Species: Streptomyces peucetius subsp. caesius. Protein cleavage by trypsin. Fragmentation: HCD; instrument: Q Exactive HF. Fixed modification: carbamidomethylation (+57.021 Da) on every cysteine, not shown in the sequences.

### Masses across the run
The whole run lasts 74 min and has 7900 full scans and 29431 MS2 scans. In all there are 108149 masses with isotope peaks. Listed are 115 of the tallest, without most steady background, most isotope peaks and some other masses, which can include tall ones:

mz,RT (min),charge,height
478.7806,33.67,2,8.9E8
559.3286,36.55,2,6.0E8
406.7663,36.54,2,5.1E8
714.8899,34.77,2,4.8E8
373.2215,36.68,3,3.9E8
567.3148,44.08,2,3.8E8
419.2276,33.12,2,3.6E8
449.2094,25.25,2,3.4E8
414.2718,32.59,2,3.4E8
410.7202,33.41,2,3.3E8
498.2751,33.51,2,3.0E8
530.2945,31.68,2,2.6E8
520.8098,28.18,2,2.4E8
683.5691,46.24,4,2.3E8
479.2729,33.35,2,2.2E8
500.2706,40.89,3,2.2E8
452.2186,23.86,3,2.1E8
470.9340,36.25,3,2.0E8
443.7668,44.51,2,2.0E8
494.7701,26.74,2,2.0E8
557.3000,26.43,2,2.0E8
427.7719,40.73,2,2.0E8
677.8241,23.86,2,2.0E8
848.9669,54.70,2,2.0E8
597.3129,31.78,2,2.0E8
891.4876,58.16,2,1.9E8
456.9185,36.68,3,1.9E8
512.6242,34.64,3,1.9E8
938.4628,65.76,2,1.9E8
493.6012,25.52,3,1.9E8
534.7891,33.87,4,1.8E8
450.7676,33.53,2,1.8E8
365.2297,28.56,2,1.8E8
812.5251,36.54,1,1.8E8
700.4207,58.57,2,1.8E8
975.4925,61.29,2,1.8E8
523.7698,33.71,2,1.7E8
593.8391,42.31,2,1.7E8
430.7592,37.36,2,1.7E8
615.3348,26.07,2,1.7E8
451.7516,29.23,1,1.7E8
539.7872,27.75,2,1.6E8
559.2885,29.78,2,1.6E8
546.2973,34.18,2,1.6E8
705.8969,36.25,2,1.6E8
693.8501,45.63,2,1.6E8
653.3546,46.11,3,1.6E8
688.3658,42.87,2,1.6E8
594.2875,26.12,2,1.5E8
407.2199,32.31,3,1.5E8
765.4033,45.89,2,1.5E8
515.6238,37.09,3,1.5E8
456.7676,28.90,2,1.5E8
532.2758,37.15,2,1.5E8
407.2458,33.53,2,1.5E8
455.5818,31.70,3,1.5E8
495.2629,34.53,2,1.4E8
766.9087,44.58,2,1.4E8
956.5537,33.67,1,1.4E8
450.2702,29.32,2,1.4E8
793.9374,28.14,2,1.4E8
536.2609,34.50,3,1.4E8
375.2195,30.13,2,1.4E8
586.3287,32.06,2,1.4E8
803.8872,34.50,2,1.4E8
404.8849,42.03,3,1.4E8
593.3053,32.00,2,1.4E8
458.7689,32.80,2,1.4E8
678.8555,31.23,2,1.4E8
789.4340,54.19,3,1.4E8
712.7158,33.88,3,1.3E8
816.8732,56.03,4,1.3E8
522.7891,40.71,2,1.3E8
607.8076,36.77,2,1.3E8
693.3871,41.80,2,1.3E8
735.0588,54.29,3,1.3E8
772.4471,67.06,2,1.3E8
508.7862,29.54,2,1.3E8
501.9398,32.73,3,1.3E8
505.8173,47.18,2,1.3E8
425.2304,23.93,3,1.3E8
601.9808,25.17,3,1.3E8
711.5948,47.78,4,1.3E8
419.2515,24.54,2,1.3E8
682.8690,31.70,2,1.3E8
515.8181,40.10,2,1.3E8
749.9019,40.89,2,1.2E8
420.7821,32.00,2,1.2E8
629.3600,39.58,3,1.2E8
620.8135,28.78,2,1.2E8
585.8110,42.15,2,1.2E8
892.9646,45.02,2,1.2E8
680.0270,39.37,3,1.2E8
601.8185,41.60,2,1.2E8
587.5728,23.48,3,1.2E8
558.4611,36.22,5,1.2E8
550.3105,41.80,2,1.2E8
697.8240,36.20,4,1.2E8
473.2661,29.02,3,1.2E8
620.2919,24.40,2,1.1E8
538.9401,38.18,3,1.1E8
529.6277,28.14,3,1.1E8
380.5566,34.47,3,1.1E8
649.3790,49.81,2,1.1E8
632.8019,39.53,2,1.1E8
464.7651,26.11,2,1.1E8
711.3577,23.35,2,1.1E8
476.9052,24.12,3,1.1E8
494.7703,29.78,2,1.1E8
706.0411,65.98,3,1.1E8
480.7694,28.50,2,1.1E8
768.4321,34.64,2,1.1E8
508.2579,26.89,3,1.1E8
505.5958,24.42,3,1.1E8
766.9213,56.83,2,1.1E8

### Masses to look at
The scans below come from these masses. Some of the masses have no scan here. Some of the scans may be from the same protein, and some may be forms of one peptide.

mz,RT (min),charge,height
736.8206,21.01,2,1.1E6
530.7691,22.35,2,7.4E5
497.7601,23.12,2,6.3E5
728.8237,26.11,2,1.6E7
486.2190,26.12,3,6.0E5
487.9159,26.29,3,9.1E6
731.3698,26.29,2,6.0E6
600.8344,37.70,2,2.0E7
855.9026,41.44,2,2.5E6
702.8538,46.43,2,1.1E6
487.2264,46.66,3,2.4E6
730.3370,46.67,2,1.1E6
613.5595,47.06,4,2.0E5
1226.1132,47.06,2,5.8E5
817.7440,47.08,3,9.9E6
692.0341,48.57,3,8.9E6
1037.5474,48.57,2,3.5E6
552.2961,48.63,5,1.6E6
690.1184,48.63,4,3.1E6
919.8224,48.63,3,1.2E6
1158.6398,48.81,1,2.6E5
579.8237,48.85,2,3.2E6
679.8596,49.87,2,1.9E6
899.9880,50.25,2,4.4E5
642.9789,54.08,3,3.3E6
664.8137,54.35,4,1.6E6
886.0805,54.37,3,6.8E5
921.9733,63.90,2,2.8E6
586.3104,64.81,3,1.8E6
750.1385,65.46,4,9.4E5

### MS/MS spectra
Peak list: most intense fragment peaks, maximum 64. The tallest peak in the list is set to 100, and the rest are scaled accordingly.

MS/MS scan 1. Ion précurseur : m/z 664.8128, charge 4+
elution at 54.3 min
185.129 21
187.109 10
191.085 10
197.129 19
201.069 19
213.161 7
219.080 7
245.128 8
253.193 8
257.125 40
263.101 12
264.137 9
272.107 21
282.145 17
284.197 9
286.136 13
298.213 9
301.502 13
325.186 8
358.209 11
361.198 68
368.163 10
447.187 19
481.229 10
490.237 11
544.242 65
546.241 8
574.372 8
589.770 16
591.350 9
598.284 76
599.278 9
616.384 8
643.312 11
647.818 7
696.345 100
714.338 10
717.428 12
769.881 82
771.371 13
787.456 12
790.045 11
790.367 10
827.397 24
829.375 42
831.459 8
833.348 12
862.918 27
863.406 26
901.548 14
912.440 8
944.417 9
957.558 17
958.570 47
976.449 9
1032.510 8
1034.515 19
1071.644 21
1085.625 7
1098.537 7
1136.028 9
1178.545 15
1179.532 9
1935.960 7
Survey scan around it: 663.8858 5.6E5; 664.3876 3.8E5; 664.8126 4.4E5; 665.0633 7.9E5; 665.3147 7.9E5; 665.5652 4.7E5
Fragment annotation: {"696.345": "y11²⁺", "769.881": "y12²⁺", "598.284": "y9²⁺", "361.198": "y2", "544.242": "internal-PPSFD", "862.918": "y14²⁺", "827.397": "y13²⁺", "272.107": "b3-H2O", "197.129": "internal-PV", "201.069": "b2-H2O", "447.187": "internal-PSFD", "282.145": "internal-PPS", "589.770": "y9-NH3²⁺", "1178.545": "y9-NH3", "263.101": "internal-FD", "833.348": "b8", "490.237": "y3", "643.312": "internal-PPSFDV", "191.085": "a2", "481.229": "y7²⁺", "944.417": "y7-NH3", "264.137": "internal-PPS-H2O", "245.128": "internal-FP", "912.440": "y15²⁺", "219.080": "b2", "647.818": "y10²⁺"}
Proposed peptide: MSAPPSFDVADFPVPHGREEEWR
How sure: confident, 99%
Competing matches: none

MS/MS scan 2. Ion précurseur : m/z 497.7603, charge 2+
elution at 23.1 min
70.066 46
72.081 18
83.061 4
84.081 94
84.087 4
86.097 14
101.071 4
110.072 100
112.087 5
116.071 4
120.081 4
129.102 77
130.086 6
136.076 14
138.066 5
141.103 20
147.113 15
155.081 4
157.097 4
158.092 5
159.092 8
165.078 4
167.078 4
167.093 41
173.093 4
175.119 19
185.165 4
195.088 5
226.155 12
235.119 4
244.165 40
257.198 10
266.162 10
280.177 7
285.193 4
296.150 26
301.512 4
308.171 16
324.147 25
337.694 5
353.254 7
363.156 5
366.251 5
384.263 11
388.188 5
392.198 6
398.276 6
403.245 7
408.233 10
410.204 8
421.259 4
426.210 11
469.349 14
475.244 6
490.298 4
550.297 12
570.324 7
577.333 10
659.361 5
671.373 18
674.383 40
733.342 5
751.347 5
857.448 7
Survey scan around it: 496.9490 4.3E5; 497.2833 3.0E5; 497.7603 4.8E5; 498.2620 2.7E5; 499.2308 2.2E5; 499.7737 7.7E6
Fragment annotation: {"110.072": "immonium H", "84.081": "immonium K-NH3", "129.102": "y1-H2O", "70.066": "immonium P", "244.165": "y2", "296.150": "a2", "324.147": "b2", "671.373": "y7", "147.113": "y1", "226.155": "y2-H2O", "159.092": "immonium W", "857.448": "y8", "570.324": "y6", "130.086": "y1-NH3", "751.347": "b7", "733.342": "b7-H2O"}
Proposed peptide: HWTGPTAPK
How sure: confident, 99%
Competing matches: none

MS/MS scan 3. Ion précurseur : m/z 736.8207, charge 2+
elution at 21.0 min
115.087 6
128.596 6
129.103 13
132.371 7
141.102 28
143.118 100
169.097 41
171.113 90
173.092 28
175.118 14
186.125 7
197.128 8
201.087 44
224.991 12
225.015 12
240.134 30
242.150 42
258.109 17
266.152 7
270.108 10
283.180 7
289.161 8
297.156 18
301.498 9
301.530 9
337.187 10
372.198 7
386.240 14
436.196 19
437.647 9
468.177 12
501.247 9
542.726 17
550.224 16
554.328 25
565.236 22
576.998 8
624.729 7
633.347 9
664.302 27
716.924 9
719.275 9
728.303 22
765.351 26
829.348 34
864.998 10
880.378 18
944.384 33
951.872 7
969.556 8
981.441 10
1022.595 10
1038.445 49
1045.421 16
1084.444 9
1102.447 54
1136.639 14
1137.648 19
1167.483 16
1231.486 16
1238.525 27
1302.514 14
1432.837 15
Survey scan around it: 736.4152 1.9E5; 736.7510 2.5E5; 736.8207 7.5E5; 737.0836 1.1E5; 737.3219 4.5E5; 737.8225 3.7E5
Fragment annotation: {"143.118": "a2", "171.113": "b2", "1102.447": "y9", "1038.445": "y9-CH4SO", "201.087": "internal-AE", "242.150": "b3", "829.348": "y6", "944.384": "y7", "173.092": "internal-AE-CO", "664.302": "y5-CH4SO", "1238.525": "y11-CH4SO", "765.351": "y6-CH4SO", "728.303": "y5", "565.236": "y4", "436.196": "y3", "880.378": "y7-CH4SO", "258.109": "internal-AEG", "542.726": "y9-H2O²⁺", "1167.483": "y10-CH4SO", "1045.421": "y8", "1231.486": "y10", "175.118": "y1", "1302.514": "y11", "1084.444": "y9-H2O", "289.161": "y2", "372.198": "y3-CH4SO"}
Proposed peptide: AVAEGTDTYEM[Oxidation]NR
How sure: confident, 99%
Competing matches: none

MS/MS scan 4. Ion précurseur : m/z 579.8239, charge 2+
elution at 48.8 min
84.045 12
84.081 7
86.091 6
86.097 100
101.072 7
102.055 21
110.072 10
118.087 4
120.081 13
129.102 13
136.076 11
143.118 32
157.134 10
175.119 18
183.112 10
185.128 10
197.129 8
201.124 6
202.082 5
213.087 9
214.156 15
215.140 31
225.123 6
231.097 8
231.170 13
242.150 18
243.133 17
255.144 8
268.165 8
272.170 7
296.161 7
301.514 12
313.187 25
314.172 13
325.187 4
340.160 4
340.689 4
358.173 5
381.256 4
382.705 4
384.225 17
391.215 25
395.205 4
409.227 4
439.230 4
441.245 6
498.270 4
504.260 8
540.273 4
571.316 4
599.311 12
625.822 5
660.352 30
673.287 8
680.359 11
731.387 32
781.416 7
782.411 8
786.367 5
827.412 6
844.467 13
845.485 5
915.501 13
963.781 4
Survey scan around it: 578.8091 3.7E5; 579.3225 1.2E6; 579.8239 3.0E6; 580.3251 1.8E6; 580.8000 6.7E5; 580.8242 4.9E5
Fragment annotation: {"86.097": "immonium L/I", "731.387": "y7", "215.140": "a2", "660.352": "y6", "313.187": "internal-ALAG", "102.055": "a1", "242.150": "internal-LAG", "175.119": "y1", "243.133": "b2", "915.501": "y9", "314.172": "b3", "844.467": "y8", "84.045": "immonium E-H2O", "185.128": "internal-LA", "157.134": "internal-LA-CO", "183.112": "internal-VT-H2O", "255.144": "y2-NH3", "504.260": "y4", "296.161": "b3-H2O", "272.170": "y2", "225.123": "b2-H2O", "201.124": "internal-VT"}
Proposed peptide: ELALAGVTMPR at M+1
How sure: confident, 99%
Competing matches: none

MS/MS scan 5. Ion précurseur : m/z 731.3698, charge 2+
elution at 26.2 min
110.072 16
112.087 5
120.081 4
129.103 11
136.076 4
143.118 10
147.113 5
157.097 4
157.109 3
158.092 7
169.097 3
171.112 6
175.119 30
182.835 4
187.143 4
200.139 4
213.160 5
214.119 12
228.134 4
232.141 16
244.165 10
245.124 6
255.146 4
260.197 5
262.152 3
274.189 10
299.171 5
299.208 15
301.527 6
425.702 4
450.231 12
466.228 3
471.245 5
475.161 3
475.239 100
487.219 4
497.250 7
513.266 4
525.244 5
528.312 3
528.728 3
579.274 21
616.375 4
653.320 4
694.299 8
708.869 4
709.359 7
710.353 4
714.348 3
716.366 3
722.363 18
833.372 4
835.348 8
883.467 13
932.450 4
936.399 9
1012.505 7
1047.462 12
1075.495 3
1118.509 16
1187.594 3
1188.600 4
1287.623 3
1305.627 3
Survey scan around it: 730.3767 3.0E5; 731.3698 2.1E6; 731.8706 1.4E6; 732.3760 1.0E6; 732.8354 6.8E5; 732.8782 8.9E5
Fragment annotation: {"475.239": "y8²⁺", "175.119": "y1", "579.274": "y5", "722.363": "p-H2O²⁺", "1118.509": "y10-NH3", "883.467": "b9", "214.119": "b3", "450.231": "y4", "1047.462": "y9-NH3", "129.103": "a2", "143.118": "internal-GI-CO", "694.299": "y6", "1012.505": "b10", "158.092": "y1-NH3", "171.112": "internal-GI", "245.124": "y2-NH3", "299.171": "internal-GGIA", "112.087": "immonium R-NH3", "932.450": "y8-NH3", "157.097": "b2", "833.372": "y7-NH3", "425.702": "y7²⁺", "653.320": "y12²⁺", "513.266": "b6", "228.134": "internal-GGI", "1305.627": "y12", "1287.623": "b13", "466.228": "y8-H2O²⁺", "157.109": "y1-H2O", "262.152": "y2"}
Proposed peptide: VGGIADVRDETSSR
How sure: confident, 99%
Competing matches: none

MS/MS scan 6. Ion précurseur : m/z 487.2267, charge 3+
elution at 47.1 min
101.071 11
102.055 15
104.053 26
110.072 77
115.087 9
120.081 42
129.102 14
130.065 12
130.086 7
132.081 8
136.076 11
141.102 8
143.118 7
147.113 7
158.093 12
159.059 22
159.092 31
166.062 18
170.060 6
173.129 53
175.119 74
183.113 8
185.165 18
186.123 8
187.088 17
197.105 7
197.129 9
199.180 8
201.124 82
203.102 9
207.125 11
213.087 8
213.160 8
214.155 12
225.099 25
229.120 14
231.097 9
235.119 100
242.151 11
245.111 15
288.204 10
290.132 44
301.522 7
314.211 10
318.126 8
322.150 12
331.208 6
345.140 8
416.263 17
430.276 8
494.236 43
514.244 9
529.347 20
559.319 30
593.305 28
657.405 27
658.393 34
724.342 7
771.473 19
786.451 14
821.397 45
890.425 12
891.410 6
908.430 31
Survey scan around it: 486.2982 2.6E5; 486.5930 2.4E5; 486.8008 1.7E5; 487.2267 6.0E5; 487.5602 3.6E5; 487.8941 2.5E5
Fragment annotation: {"110.072": "immonium H", "175.119": "y1", "821.397": "y7", "290.132": "a2", "494.236": "y4", "120.081": "immonium F", "159.092": "immonium W", "908.430": "y8", "593.305": "y5", "104.053": "immonium M", "890.425": "y8-H2O", "158.093": "y1-NH3", "322.150": "internal-PHS", "514.244": "y9-H2O²⁺", "318.126": "b2", "724.342": "y6", "891.410": "y8-NH3"}
Proposed peptide: MWPHSPMVGFDR
How sure: confident, 99%
Competing matches: none
Looks chimeric with: DLTENVEQLQIR [z=3] - b2 229.120, y2 288.204, y3 416.263, y4 529.347, y5 657.405, y6 786.451

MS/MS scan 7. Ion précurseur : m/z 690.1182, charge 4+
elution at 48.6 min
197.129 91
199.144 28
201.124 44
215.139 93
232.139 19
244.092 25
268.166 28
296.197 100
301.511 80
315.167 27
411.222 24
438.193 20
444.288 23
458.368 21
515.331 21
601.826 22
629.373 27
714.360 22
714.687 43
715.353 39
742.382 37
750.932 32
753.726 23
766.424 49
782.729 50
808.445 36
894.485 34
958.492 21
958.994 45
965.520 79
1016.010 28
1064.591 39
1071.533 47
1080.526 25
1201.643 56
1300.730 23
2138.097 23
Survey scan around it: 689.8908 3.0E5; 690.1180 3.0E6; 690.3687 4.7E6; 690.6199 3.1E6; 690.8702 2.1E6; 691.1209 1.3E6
Fragment annotation: {"296.197": "b3-H2O", "215.139": "b2", "197.129": "b2-H2O", "965.520": "y9", "1201.643": "y11", "766.424": "y7", "1071.533": "y19-NH3²⁺", "958.994": "y17²⁺ isotope", "201.124": "internal-TV", "1064.591": "y10", "894.485": "y8", "1016.010": "y18²⁺", "199.144": "internal-VV", "629.373": "y6", "315.167": "internal-SVQ", "244.092": "internal-QD", "1300.730": "y12", "444.288": "y4", "958.492": "y17²⁺", "515.331": "y5", "232.139": "y2"}
Proposed peptide: LTVVSVQDWDDKAVHVAQHNALVGR
How sure: confident, 99%
Competing matches: none

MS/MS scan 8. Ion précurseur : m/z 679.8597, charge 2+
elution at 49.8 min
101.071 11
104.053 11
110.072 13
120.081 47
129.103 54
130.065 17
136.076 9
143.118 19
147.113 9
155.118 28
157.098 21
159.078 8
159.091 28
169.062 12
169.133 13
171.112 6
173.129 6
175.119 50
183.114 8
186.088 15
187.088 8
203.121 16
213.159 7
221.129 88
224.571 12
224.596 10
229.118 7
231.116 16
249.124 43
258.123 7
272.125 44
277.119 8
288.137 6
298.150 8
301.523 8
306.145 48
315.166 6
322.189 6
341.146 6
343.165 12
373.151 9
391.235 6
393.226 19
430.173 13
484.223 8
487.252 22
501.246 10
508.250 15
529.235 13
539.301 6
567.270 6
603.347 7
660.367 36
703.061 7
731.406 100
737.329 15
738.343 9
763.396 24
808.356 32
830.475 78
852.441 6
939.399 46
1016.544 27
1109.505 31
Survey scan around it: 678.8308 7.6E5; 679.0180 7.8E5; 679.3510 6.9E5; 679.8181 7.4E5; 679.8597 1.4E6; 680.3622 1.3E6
Fragment annotation: {"731.406": "y7", "830.475": "y8", "129.103": "a2", "175.119": "y1", "272.125": "b3", "660.367": "y6", "159.091": "immonium W", "157.098": "b2", "343.165": "b4", "373.151": "internal-DAW", "603.347": "y5", "315.166": "a4"}
Proposed peptide: GVDAWVAGSIVER
How sure: confident, 99%
Competing matches: none
Looks chimeric with: TFGIMANDDAFR [z=2] - b2 249.124, b3 306.145, y2 322.189, y3 393.226, y4 508.250, y7 808.356, y8 939.399, y10 1109.505

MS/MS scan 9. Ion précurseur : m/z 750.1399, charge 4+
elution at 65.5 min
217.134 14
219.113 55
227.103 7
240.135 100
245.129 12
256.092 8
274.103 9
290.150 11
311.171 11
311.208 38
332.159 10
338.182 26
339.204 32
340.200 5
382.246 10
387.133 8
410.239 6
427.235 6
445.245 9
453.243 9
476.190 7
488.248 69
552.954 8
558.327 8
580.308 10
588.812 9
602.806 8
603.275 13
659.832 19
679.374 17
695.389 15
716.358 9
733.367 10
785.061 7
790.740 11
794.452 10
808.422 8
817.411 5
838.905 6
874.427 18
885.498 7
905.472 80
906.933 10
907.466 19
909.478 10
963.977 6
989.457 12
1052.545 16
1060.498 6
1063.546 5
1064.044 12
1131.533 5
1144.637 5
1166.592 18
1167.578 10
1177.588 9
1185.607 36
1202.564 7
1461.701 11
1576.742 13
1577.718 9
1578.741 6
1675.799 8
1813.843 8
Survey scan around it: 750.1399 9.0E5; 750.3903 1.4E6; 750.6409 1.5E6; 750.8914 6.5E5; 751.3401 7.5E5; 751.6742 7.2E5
Fragment annotation: {"240.135": "internal-APA", "905.472": "y7", "219.113": "b2", "1185.607": "y20²⁺", "339.204": "internal-PAAV", "338.182": "y2", "907.466": "b18-H2O²⁺", "1166.592": "y9", "679.374": "y5", "1052.545": "y8", "695.389": "internal-PFSLLH", "1576.742": "y13", "1064.044": "y18²⁺ isotope", "790.740": "y20³⁺", "290.150": "b3", "311.171": "internal-APAA", "1461.701": "y12", "332.159": "internal-PFS", "580.308": "y4", "906.933": "y15²⁺", "453.243": "y7²⁺", "274.103": "internal-DTG", "445.245": "internal-PFSL", "558.327": "internal-PFSLL", "1675.799": "y14", "808.422": "y6", "256.092": "internal-DTG-H2O", "1063.546": "y18²⁺"}
Proposed peptide: AFAPAAVPFSLLHVDTGHNFPEVLEYR
How sure: confident, 99%
Competing matches: none

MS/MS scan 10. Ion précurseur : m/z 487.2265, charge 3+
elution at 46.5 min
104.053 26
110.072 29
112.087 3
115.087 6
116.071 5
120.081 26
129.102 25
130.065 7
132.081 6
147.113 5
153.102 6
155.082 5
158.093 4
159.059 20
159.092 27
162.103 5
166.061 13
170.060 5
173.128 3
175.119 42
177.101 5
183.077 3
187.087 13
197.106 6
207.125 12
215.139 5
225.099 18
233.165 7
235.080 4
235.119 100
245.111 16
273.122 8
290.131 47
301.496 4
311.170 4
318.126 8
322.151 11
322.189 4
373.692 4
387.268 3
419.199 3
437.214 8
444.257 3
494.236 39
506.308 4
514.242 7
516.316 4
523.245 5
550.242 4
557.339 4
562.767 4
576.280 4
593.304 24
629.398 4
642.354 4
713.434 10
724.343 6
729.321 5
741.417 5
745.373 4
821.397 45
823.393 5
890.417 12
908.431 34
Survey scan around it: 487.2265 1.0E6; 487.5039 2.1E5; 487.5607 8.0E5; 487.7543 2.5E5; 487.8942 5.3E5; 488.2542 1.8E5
Same precursor as scan 6. Recurring here: scan 6's b2, y1, y4, y5, y6, y7 and y8.
Fragment annotation: {"235.119": "internal-PH", "290.131": "a2", "821.397": "y7", "175.119": "y1", "494.236": "y4", "908.431": "y8", "110.072": "immonium H", "159.092": "immonium W", "104.053": "immonium M", "120.081": "immonium F", "593.304": "y5", "225.099": "internal-HS", "207.125": "internal-PH-CO", "890.417": "y8-H2O", "322.151": "internal-PHS", "273.122": "y2-NH3", "437.214": "y3", "318.126": "b2", "514.242": "y9-H2O²⁺", "724.343": "y6", "523.245": "y9²⁺", "158.093": "y1-NH3", "550.242": "internal-PHSPM", "562.767": "y10-H2O²⁺", "576.280": "y5-NH3", "112.087": "immonium R-NH3", "419.199": "y3-H2O"}
Proposed peptide: MWPHSPMVGFDR
How sure: confident, 99%
Competing matches: none

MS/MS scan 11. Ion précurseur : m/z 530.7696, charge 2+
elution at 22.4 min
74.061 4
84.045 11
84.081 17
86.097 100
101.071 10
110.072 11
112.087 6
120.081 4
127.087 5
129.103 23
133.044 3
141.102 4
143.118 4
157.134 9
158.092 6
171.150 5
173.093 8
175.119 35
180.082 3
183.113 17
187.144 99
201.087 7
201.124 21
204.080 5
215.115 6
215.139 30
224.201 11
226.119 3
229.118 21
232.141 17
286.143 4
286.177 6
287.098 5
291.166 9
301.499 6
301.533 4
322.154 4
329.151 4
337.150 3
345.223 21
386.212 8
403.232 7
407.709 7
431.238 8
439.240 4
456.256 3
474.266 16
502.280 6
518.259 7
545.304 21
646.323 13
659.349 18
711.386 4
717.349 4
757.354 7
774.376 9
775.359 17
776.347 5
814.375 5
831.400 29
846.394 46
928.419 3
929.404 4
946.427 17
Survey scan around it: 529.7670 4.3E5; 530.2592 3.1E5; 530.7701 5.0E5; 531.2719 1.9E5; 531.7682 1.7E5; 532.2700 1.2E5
Fragment annotation: {"86.097": "immonium L/I", "187.144": "a2", "846.394": "y7", "175.119": "y1", "215.139": "b2", "775.359": "y6", "646.323": "y5", "84.045": "immonium E-H2O", "101.071": "immonium Q", "173.093": "internal-AE-CO", "403.232": "y3", "518.259": "y4", "201.087": "internal-AE", "757.354": "y6-H2O", "112.087": "immonium R-NH3", "286.177": "b3", "158.092": "y1-NH3", "74.061": "a1"}
Proposed peptide: TLAEQDVER
How sure: confident, 99%
Competing matches: none
Looks chimeric with: LDGNNAELGR [z=2] - b2 229.118, y2 232.141, b3 286.143, y3 345.223, y4 474.266, y5 545.304, y6 659.349

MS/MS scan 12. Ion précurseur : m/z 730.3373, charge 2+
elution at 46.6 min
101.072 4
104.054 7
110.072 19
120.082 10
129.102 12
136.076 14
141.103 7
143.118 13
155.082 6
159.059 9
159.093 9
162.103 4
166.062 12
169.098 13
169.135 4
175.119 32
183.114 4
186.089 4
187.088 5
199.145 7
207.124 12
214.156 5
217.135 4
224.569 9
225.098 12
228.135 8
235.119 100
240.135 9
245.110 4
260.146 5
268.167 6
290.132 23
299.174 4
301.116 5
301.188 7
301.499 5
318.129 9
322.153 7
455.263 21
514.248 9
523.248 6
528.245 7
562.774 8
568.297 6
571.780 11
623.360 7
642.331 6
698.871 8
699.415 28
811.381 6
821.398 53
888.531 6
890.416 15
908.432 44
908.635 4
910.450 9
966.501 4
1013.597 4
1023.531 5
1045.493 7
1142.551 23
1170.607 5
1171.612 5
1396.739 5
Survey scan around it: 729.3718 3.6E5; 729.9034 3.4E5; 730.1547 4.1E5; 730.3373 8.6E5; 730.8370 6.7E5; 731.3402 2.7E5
Same neutral mass as scan 6, at another charge and at about the same time. Recurring here: that scan's b2, y1, y7 and y8.
Fragment annotation: {"821.398": "y7", "908.432": "y8", "175.119": "y1", "1142.551": "y10", "290.132": "a2", "110.072": "immonium H", "890.416": "y8-H2O", "571.780": "y10²⁺", "120.082": "immonium F", "318.129": "b2", "159.093": "immonium W", "514.248": "y9-H2O²⁺", "562.774": "y10-H2O²⁺", "1045.493": "y9", "322.153": "internal-PHS", "104.054": "immonium M", "523.248": "y9²⁺"}
Proposed peptide: MWPHSPMVGFDR
How sure: probable, 90%
Competing matches: none

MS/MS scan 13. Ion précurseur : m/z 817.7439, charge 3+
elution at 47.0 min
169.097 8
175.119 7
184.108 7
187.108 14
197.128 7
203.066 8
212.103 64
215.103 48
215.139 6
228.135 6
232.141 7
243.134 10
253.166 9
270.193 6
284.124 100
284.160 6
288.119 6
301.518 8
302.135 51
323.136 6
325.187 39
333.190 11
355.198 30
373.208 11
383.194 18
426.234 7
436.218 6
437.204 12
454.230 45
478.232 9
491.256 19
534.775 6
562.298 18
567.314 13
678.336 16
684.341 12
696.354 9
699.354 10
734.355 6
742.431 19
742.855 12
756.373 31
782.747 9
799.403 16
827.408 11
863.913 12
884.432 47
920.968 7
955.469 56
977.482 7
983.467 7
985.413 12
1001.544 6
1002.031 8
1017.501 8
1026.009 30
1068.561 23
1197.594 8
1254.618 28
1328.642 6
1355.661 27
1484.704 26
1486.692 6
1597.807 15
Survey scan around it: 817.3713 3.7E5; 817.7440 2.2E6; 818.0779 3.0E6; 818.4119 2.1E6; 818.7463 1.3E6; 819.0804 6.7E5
Fragment annotation: {"284.124": "b3-H2O", "212.103": "internal-PN", "955.469": "y11", "302.135": "b3", "215.103": "b2", "884.432": "y10", "454.230": "internal-PNLE", "325.187": "internal-PNL", "756.373": "y8", "1026.009": "y21²⁺", "1254.618": "b12", "1355.661": "y15", "1484.704": "y16", "1068.561": "y12", "491.256": "y5", "383.194": "b4-H2O", "562.298": "y6", "799.403": "y17²⁺", "678.336": "y15²⁺", "1597.807": "y17", "187.108": "a2", "567.314": "internal-PNLEI", "863.913": "y18²⁺", "742.855": "y16²⁺", "333.190": "y3", "827.408": "y9", "243.134": "internal-LE", "699.354": "y7", "696.354": "internal-PNLEIE", "478.232": "y11²⁺", "1197.594": "b11", "203.066": "internal-DS", "1017.501": "y21-NH3²⁺", "175.119": "y1", "977.482": "y20²⁺", "232.141": "y2", "184.108": "internal-PN-CO", "197.128": "internal-VP", "288.119": "internal-ETG", "284.160": "internal-SVP", "734.355": "y16-NH3²⁺", "215.139": "internal-LE-CO", "228.135": "internal-NL", "534.775": "y12²⁺"}
Proposed peptide: VDSVPNLEIETGEIAGAGHASATGR
How sure: confident, 99%
Competing matches: none

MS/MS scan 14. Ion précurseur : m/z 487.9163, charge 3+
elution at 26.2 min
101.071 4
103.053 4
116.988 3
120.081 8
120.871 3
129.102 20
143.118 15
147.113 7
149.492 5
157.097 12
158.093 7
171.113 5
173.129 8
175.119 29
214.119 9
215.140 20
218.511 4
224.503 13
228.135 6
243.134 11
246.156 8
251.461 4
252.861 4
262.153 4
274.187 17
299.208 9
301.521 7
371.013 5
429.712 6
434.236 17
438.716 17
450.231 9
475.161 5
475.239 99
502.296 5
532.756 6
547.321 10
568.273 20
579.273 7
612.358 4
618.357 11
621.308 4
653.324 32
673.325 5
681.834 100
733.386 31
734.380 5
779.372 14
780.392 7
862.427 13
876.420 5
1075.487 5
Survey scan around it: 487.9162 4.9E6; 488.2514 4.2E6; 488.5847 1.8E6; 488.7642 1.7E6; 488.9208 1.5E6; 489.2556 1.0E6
Same neutral mass as scan 5, in a different charge state and at about the same time. Recurring here: scan 5's b2, b3, y1, y2, y4, y5, y8²⁺ and y12²⁺.
Fragment annotation: {"681.834": "y13²⁺", "475.239": "y8²⁺", "653.324": "y12²⁺", "175.119": "y1", "129.102": "a2", "568.273": "y10²⁺", "143.118": "internal-GI-CO", "157.097": "b2", "450.231": "y4", "214.119": "b3", "579.273": "y5", "158.093": "y1-NH3", "228.135": "internal-GGI", "532.756": "y9²⁺", "171.113": "internal-GI", "673.325": "y13-NH3²⁺", "262.153": "y2"}
Proposed peptide: VGGIADVRDETSSR
How sure: confident, 99%
Competing matches: none

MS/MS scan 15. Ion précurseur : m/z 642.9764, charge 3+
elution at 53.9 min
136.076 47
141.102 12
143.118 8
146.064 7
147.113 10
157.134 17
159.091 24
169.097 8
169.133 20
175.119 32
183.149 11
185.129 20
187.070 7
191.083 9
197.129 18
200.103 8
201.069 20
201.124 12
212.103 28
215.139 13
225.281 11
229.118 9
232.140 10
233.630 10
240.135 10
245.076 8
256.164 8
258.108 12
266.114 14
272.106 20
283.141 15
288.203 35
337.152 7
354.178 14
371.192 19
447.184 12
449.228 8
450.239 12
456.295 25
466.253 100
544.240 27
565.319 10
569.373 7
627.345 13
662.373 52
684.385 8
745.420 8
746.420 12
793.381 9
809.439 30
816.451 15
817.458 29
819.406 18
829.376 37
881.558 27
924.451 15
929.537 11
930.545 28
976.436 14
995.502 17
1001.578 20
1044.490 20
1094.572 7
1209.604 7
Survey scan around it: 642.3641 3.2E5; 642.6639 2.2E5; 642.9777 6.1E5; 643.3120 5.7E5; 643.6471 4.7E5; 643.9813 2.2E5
Fragment annotation: {"466.253": "y4", "662.373": "y6", "175.119": "y1", "809.439": "y7", "544.240": "internal-PPSFD", "272.106": "b3-H2O", "201.069": "b2-H2O", "819.406": "y15²⁺", "995.502": "y9", "447.184": "internal-PSFD", "565.319": "y5", "233.630": "y4²⁺", "232.140": "y2", "191.083": "a2", "449.228": "y4-NH3", "1094.572": "y10", "1209.604": "y11"}
Proposed peptide: MSAPPSFDVADFPVPHGR
How sure: confident, 99%
Competing matches: none

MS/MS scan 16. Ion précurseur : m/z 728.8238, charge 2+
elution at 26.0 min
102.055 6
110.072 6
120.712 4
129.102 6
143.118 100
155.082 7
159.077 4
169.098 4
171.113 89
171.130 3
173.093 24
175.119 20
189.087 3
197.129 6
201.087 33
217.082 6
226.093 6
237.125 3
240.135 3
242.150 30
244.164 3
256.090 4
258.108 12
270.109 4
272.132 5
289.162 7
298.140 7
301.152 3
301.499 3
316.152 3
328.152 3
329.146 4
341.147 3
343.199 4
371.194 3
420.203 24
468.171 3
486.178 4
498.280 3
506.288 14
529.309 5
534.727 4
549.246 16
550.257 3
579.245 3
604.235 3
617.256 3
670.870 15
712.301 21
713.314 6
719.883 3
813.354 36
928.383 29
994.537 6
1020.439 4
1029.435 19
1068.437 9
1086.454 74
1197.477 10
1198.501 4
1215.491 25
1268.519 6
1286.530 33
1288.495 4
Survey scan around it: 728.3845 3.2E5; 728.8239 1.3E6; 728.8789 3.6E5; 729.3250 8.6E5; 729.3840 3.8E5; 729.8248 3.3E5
Compared with scan 3, this peptide measures about 15.99 Da lighter. Shared peaks include scan 3's b2, b3, y1 and y2. Shifted by that mass: that scan's y3 to 420.203, y4 to 549.246, y6 to 813.354, y7 to 928.383, y8 to 1029.435.
Fragment annotation: {"143.118": "a2", "171.113": "b2", "1086.454": "y9", "813.354": "y6", "201.087": "internal-AE", "1286.530": "y11", "242.150": "b3", "928.383": "y7", "1215.491": "y10", "420.203": "y3", "173.093": "internal-AE-CO", "175.119": "y1", "1029.435": "y8", "549.246": "y4", "258.108": "internal-AEG", "1197.477": "y10-H2O", "1068.437": "y9-H2O", "289.162": "y2", "1268.519": "y11-H2O", "102.055": "immonium E", "217.082": "internal-TD", "272.132": "y2-NH3", "534.727": "y9-H2O²⁺", "159.077": "internal-GT", "343.199": "a4", "189.087": "internal-TD-CO", "371.194": "b4"}
Proposed peptide: AVAEGTDTYEMNR
How sure: confident, 99%
Competing matches: none

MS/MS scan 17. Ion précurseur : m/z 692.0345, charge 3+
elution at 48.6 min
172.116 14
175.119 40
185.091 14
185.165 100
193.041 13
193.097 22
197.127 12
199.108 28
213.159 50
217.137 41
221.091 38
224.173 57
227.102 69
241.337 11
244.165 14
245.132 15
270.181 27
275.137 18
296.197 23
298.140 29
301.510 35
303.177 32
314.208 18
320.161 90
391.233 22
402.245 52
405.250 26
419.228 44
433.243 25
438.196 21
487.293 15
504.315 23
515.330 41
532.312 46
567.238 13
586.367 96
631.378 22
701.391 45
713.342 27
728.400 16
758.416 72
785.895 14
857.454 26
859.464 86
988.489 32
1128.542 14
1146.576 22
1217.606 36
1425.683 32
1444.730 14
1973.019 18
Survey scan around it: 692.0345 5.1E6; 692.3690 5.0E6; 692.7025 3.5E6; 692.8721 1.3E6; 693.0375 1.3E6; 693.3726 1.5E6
Fragment annotation: {"185.165": "a2", "586.367": "y5", "320.161": "internal-VGY", "859.464": "y8", "758.416": "y7", "227.102": "internal-PE", "402.245": "y3", "213.159": "b2", "532.312": "b5", "701.391": "y6", "419.228": "internal-VGYV", "515.330": "y4", "175.119": "y1", "221.091": "internal-GY", "1217.606": "y12", "303.177": "y2", "1425.683": "y14-H2O", "298.140": "internal-PEA", "199.108": "internal-PE-CO", "270.181": "b3", "405.250": "a4", "433.243": "b4", "296.197": "internal-VVP", "504.315": "a5", "631.378": "b6", "193.097": "internal-GY-CO", "1146.576": "y11", "197.127": "internal-VP"}
Proposed peptide: LVGYVVPEAGTETGDALVQR
How sure: confident, 99%
Competing matches: none

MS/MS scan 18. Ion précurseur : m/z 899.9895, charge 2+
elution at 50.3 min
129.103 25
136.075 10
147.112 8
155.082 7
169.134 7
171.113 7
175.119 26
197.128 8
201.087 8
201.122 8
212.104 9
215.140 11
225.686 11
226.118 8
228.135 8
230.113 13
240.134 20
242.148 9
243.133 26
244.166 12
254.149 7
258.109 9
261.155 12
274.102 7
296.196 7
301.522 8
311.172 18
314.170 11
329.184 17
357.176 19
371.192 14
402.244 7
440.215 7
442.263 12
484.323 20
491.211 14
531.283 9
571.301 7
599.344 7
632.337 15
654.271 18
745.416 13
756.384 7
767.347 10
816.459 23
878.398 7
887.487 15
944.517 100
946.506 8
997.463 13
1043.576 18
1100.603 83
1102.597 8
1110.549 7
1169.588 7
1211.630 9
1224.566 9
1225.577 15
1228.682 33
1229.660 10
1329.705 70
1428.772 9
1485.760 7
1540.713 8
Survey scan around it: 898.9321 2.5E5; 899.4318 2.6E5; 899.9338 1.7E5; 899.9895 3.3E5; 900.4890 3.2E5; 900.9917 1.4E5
Fragment annotation: {"944.517": "y9", "1100.603": "y11", "1329.705": "y13", "1228.682": "y12", "243.133": "b2", "175.119": "y1", "816.459": "y7", "357.176": "internal-ENL", "1043.576": "y10", "311.172": "internal-VTQ-H2O", "329.184": "internal-VTQ", "632.337": "y5", "887.487": "y8", "371.192": "b4", "230.113": "internal-TQ", "745.416": "y6", "314.170": "b3", "215.140": "a2", "212.104": "internal-TQ-H2O", "531.283": "y4", "258.109": "internal-EAG", "1211.630": "y12-NH3", "1428.772": "y14", "201.087": "internal-EA", "201.122": "internal-VT", "228.135": "internal-NL", "402.244": "y3", "571.301": "b6", "756.384": "b8"}
Proposed peptide: IEAGVTQGVGAALTENLR
How sure: confident, 99%
Competing matches: none

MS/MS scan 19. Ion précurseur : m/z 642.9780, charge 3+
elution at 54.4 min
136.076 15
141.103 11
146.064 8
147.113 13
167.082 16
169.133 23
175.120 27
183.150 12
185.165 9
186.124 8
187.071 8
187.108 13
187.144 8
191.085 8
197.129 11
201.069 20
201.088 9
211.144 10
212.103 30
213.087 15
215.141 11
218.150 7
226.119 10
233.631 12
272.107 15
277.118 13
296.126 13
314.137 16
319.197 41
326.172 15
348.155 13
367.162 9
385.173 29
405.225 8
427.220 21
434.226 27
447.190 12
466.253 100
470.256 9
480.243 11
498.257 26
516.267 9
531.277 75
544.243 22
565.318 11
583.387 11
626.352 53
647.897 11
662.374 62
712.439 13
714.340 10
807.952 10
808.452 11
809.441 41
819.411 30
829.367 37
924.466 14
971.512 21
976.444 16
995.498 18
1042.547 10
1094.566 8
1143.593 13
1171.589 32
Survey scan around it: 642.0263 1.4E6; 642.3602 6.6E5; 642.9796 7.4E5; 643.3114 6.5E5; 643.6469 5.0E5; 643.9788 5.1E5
The same precursor as scan 15. The peaks in common include that scan's y4, y4²⁺, y5, y6, y7, y9, y10 and y15²⁺.
Fragment annotation: {"466.253": "y4", "662.374": "y6", "809.441": "y7", "819.411": "y15²⁺", "175.120": "y1", "498.257": "y9²⁺", "544.243": "internal-PPSFD", "201.069": "b2-H2O", "995.498": "y9", "272.107": "b3-H2O", "924.466": "y8", "447.190": "internal-PSFD", "233.631": "y4²⁺", "565.318": "y5", "191.085": "a2", "1094.566": "y10", "405.225": "y7²⁺"}
Proposed peptide: MSAPPSFDVADFPVPHGR
How sure: confident, 99%
Competing matches: none

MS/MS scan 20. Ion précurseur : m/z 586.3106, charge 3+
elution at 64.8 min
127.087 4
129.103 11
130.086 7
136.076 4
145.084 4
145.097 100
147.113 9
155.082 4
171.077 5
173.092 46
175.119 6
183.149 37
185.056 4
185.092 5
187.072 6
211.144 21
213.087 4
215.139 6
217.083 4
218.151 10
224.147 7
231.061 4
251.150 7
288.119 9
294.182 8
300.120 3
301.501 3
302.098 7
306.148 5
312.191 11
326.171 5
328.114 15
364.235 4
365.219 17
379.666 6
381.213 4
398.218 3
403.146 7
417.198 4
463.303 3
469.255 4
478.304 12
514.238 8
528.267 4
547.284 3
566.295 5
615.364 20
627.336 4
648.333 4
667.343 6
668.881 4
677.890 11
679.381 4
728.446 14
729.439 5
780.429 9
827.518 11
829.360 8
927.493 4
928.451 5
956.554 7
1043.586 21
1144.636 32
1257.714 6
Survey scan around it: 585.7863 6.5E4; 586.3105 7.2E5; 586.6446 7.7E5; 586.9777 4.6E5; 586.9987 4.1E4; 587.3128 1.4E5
Fragment annotation: {"145.097": "a2", "173.092": "b2", "183.149": "internal-PL-CO", "1144.636": "y10", "211.144": "internal-PL", "1043.586": "y9", "615.364": "y5", "365.219": "y3", "328.114": "internal-DDP", "728.446": "y6", "478.304": "y4", "677.890": "y12²⁺", "312.191": "internal-PLT", "129.103": "y1-H2O", "827.518": "y7", "218.151": "y2", "147.113": "y1", "288.119": "b3", "294.182": "internal-PLT-H2O", "956.554": "y8", "251.150": "internal-IH", "403.146": "b4", "130.086": "y1-NH3", "302.098": "internal-ADD", "187.072": "internal-AD", "1257.714": "y11", "215.139": "internal-LT", "326.171": "internal-DPL", "185.092": "internal-DP-CO", "528.267": "internal-PLTSE", "668.881": "y12-H2O²⁺", "627.336": "internal-PLTSEV", "213.087": "internal-DP", "217.083": "internal-SE", "364.235": "internal-IHL", "155.082": "b2-H2O", "231.061": "internal-DD", "417.198": "internal-TSEV", "469.255": "internal-HLFA", "463.303": "internal-VIHL", "398.218": "internal-HLF"}
Proposed peptide: TADDPLTSEVIHLFAK
How sure: confident, 99%
Competing matches: none

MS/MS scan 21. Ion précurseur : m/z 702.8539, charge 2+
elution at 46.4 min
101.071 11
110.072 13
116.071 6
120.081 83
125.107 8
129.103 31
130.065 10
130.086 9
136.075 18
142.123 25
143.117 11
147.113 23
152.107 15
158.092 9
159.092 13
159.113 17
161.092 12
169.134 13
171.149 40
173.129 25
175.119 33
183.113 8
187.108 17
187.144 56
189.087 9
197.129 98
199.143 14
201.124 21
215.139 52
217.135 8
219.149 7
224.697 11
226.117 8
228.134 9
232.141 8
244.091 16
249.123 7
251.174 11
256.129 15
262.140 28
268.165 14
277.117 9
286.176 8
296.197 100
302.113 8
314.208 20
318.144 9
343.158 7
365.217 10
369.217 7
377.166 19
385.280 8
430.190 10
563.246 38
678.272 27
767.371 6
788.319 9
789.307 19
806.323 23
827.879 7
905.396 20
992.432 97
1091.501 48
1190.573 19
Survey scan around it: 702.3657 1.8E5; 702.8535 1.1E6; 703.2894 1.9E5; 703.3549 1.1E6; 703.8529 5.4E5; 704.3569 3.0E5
Fragment annotation: {"296.197": "b3-H2O", "197.129": "b2-H2O", "992.432": "y8", "187.144": "a2", "215.139": "b2", "1091.501": "y9", "171.149": "internal-VV-CO", "563.246": "y4", "129.103": "y1-H2O", "262.140": "y2", "678.272": "y5", "173.129": "internal-TV-CO", "147.113": "y1", "201.124": "internal-TV", "905.396": "y7", "314.208": "b3", "377.166": "y3", "789.307": "y6-NH3", "1190.573": "y10", "187.108": "internal-VS", "159.113": "internal-VS-CO", "244.091": "internal-QD", "199.143": "internal-VV", "268.165": "internal-VVS-H2O", "159.092": "immonium W", "101.071": "immonium Q", "228.134": "internal-VQ", "788.319": "y6-H2O", "130.086": "y1-NH3", "183.113": "internal-TV-H2O", "302.113": "internal-DW", "286.176": "internal-VVS"}
Proposed peptide: LTVVSVQDWDDK
How sure: confident, 99%
Competing matches: none

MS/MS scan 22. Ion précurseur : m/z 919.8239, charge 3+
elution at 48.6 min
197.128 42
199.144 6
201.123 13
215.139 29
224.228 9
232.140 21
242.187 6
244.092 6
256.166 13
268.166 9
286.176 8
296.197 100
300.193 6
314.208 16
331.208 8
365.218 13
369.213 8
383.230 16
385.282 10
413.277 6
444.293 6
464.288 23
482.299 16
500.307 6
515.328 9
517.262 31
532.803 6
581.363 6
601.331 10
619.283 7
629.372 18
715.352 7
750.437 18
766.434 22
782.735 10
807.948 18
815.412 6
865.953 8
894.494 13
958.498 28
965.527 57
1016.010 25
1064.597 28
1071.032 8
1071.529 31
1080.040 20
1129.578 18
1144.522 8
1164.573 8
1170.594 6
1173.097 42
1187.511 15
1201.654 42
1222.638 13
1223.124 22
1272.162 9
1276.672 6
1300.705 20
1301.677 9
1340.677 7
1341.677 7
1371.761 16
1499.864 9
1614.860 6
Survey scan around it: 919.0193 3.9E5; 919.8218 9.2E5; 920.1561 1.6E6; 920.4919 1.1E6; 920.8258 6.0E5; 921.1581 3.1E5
Same neutral mass as scan 7, in a different charge state and at about the same time. Recurring here: scan 7's y6, y7, y8, y9, y10, y11, y17²⁺ and y18²⁺.
Fragment annotation: {"296.197": "b3-H2O", "965.527": "y9", "1173.097": "y21²⁺", "197.128": "b2-H2O", "1201.654": "y11", "1071.529": "y19-NH3²⁺", "215.139": "b2", "958.498": "y17²⁺", "1064.597": "y10", "1016.010": "y18²⁺", "766.434": "y7", "232.140": "y2", "1080.040": "y19²⁺", "750.437": "y14²⁺", "807.948": "y15²⁺", "1129.578": "y20²⁺", "629.372": "y6", "314.208": "b3", "1371.761": "y13", "482.299": "b5-H2O", "894.494": "y8", "201.123": "internal-TV", "1222.638": "y22²⁺", "385.282": "a4", "601.331": "y11²⁺", "1272.162": "y23²⁺", "268.166": "internal-VVS-H2O", "1499.864": "y14", "515.328": "y5", "1071.032": "y19-H2O²⁺", "331.208": "y3", "286.176": "internal-VVS", "1164.573": "y21-NH3²⁺", "300.193": "internal-TVV", "199.144": "internal-VV", "413.277": "b4", "444.293": "y4", "532.803": "y10²⁺", "500.307": "b5", "581.363": "b6-H2O", "244.092": "internal-QD"}
Proposed peptide: LTVVSVQDWDDKAVHVAQHNALVGR
How sure: confident, 99%
Competing matches: none

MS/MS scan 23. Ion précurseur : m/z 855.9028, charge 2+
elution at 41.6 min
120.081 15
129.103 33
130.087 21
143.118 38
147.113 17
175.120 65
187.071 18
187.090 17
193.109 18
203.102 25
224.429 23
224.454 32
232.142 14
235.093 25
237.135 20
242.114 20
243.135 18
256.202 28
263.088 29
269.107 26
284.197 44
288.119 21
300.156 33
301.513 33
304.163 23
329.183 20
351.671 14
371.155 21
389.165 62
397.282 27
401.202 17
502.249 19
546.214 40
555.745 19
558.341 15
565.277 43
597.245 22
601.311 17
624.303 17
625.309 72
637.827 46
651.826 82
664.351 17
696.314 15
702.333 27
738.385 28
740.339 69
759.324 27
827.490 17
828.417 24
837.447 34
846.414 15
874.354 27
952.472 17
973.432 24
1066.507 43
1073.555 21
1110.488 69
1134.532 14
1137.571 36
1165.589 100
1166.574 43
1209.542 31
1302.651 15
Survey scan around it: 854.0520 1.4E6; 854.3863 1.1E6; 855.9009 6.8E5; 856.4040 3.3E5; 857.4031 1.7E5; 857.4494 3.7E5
Fragment annotation: {"1165.589": "b12", "651.826": "b13²⁺", "1110.488": "y11", "389.165": "b4", "1066.507": "b11", "546.214": "y5", "837.447": "b8", "300.156": "internal-GEI", "1209.542": "y12", "738.385": "b7", "874.354": "y9", "759.324": "y8", "203.102": "b2", "973.432": "y10", "288.119": "internal-TGE", "371.155": "b4-H2O", "242.114": "b3-H2O", "502.249": "b5", "555.745": "y11²⁺", "601.311": "b6", "952.472": "b9", "401.202": "internal-TGEI", "1302.651": "b13"}
Proposed peptide: TTGEIVHVDGGVHMMGA
How sure: confident, 99%
Competing matches: none

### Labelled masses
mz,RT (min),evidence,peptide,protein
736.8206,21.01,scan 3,AVAEGTDTYEM[Oxidation]NR,sufD
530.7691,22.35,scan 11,TLAEQDVER,-
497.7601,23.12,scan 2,HWTGPTAPK,-
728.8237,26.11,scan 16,AVAEGTDTYEMNR,sufD
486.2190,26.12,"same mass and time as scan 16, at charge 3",AVAEGTDTYEMNR,sufD
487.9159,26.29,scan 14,VGGIADVRDETSSR,-
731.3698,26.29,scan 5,VGGIADVRDETSSR,-
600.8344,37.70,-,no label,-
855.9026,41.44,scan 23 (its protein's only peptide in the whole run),TTGEIVHVDGGVHMMGA,fabI (rests on one peptide)
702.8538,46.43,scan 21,LTVVSVQDWDDK,sufD
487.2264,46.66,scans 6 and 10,MWPHSPMVGFDR,-
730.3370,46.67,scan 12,MWPHSPMVGFDR,-
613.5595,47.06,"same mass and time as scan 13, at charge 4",VDSVPNLEIETGEIAGAGHASATGR,sufD
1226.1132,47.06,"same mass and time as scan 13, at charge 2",VDSVPNLEIETGEIAGAGHASATGR,sufD
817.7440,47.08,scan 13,VDSVPNLEIETGEIAGAGHASATGR,sufD
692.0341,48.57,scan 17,LVGYVVPEAGTETGDALVQR,-
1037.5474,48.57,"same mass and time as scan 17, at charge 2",LVGYVVPEAGTETGDALVQR,-
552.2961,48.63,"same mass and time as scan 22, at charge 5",LTVVSVQDWDDKAVHVAQHNALVGR,sufD
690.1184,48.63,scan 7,LTVVSVQDWDDKAVHVAQHNALVGR,sufD
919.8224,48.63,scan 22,LTVVSVQDWDDKAVHVAQHNALVGR,sufD
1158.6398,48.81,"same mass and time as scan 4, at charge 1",ELALAGVTMPR at M+1,-
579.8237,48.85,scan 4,ELALAGVTMPR at M+1,-
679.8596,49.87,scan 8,GVDAWVAGSIVER,-
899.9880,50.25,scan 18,IEAGVTQGVGAALTENLR,-
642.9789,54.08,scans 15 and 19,MSAPPSFDVADFPVPHGR,sufD
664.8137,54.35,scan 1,MSAPPSFDVADFPVPHGREEEWR,sufD
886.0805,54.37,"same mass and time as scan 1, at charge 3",MSAPPSFDVADFPVPHGREEEWR,sufD
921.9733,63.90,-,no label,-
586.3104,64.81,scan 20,TADDPLTSEVIHLFAK,-
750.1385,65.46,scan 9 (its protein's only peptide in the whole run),AFAPAAVPFSLLHVDTGHNFPEVLEYR,cysD (rests on one peptide)

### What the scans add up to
- Scans 1, 3, 7, 13, 15, 16, 19, 21 and 22: 6 peptides of Fe-S cluster assembly protein SufD (sufD, A0ABY6I6X3). These scans cover residues 29-51, 182-206, 291-303 and 313-337 of its 398 residues.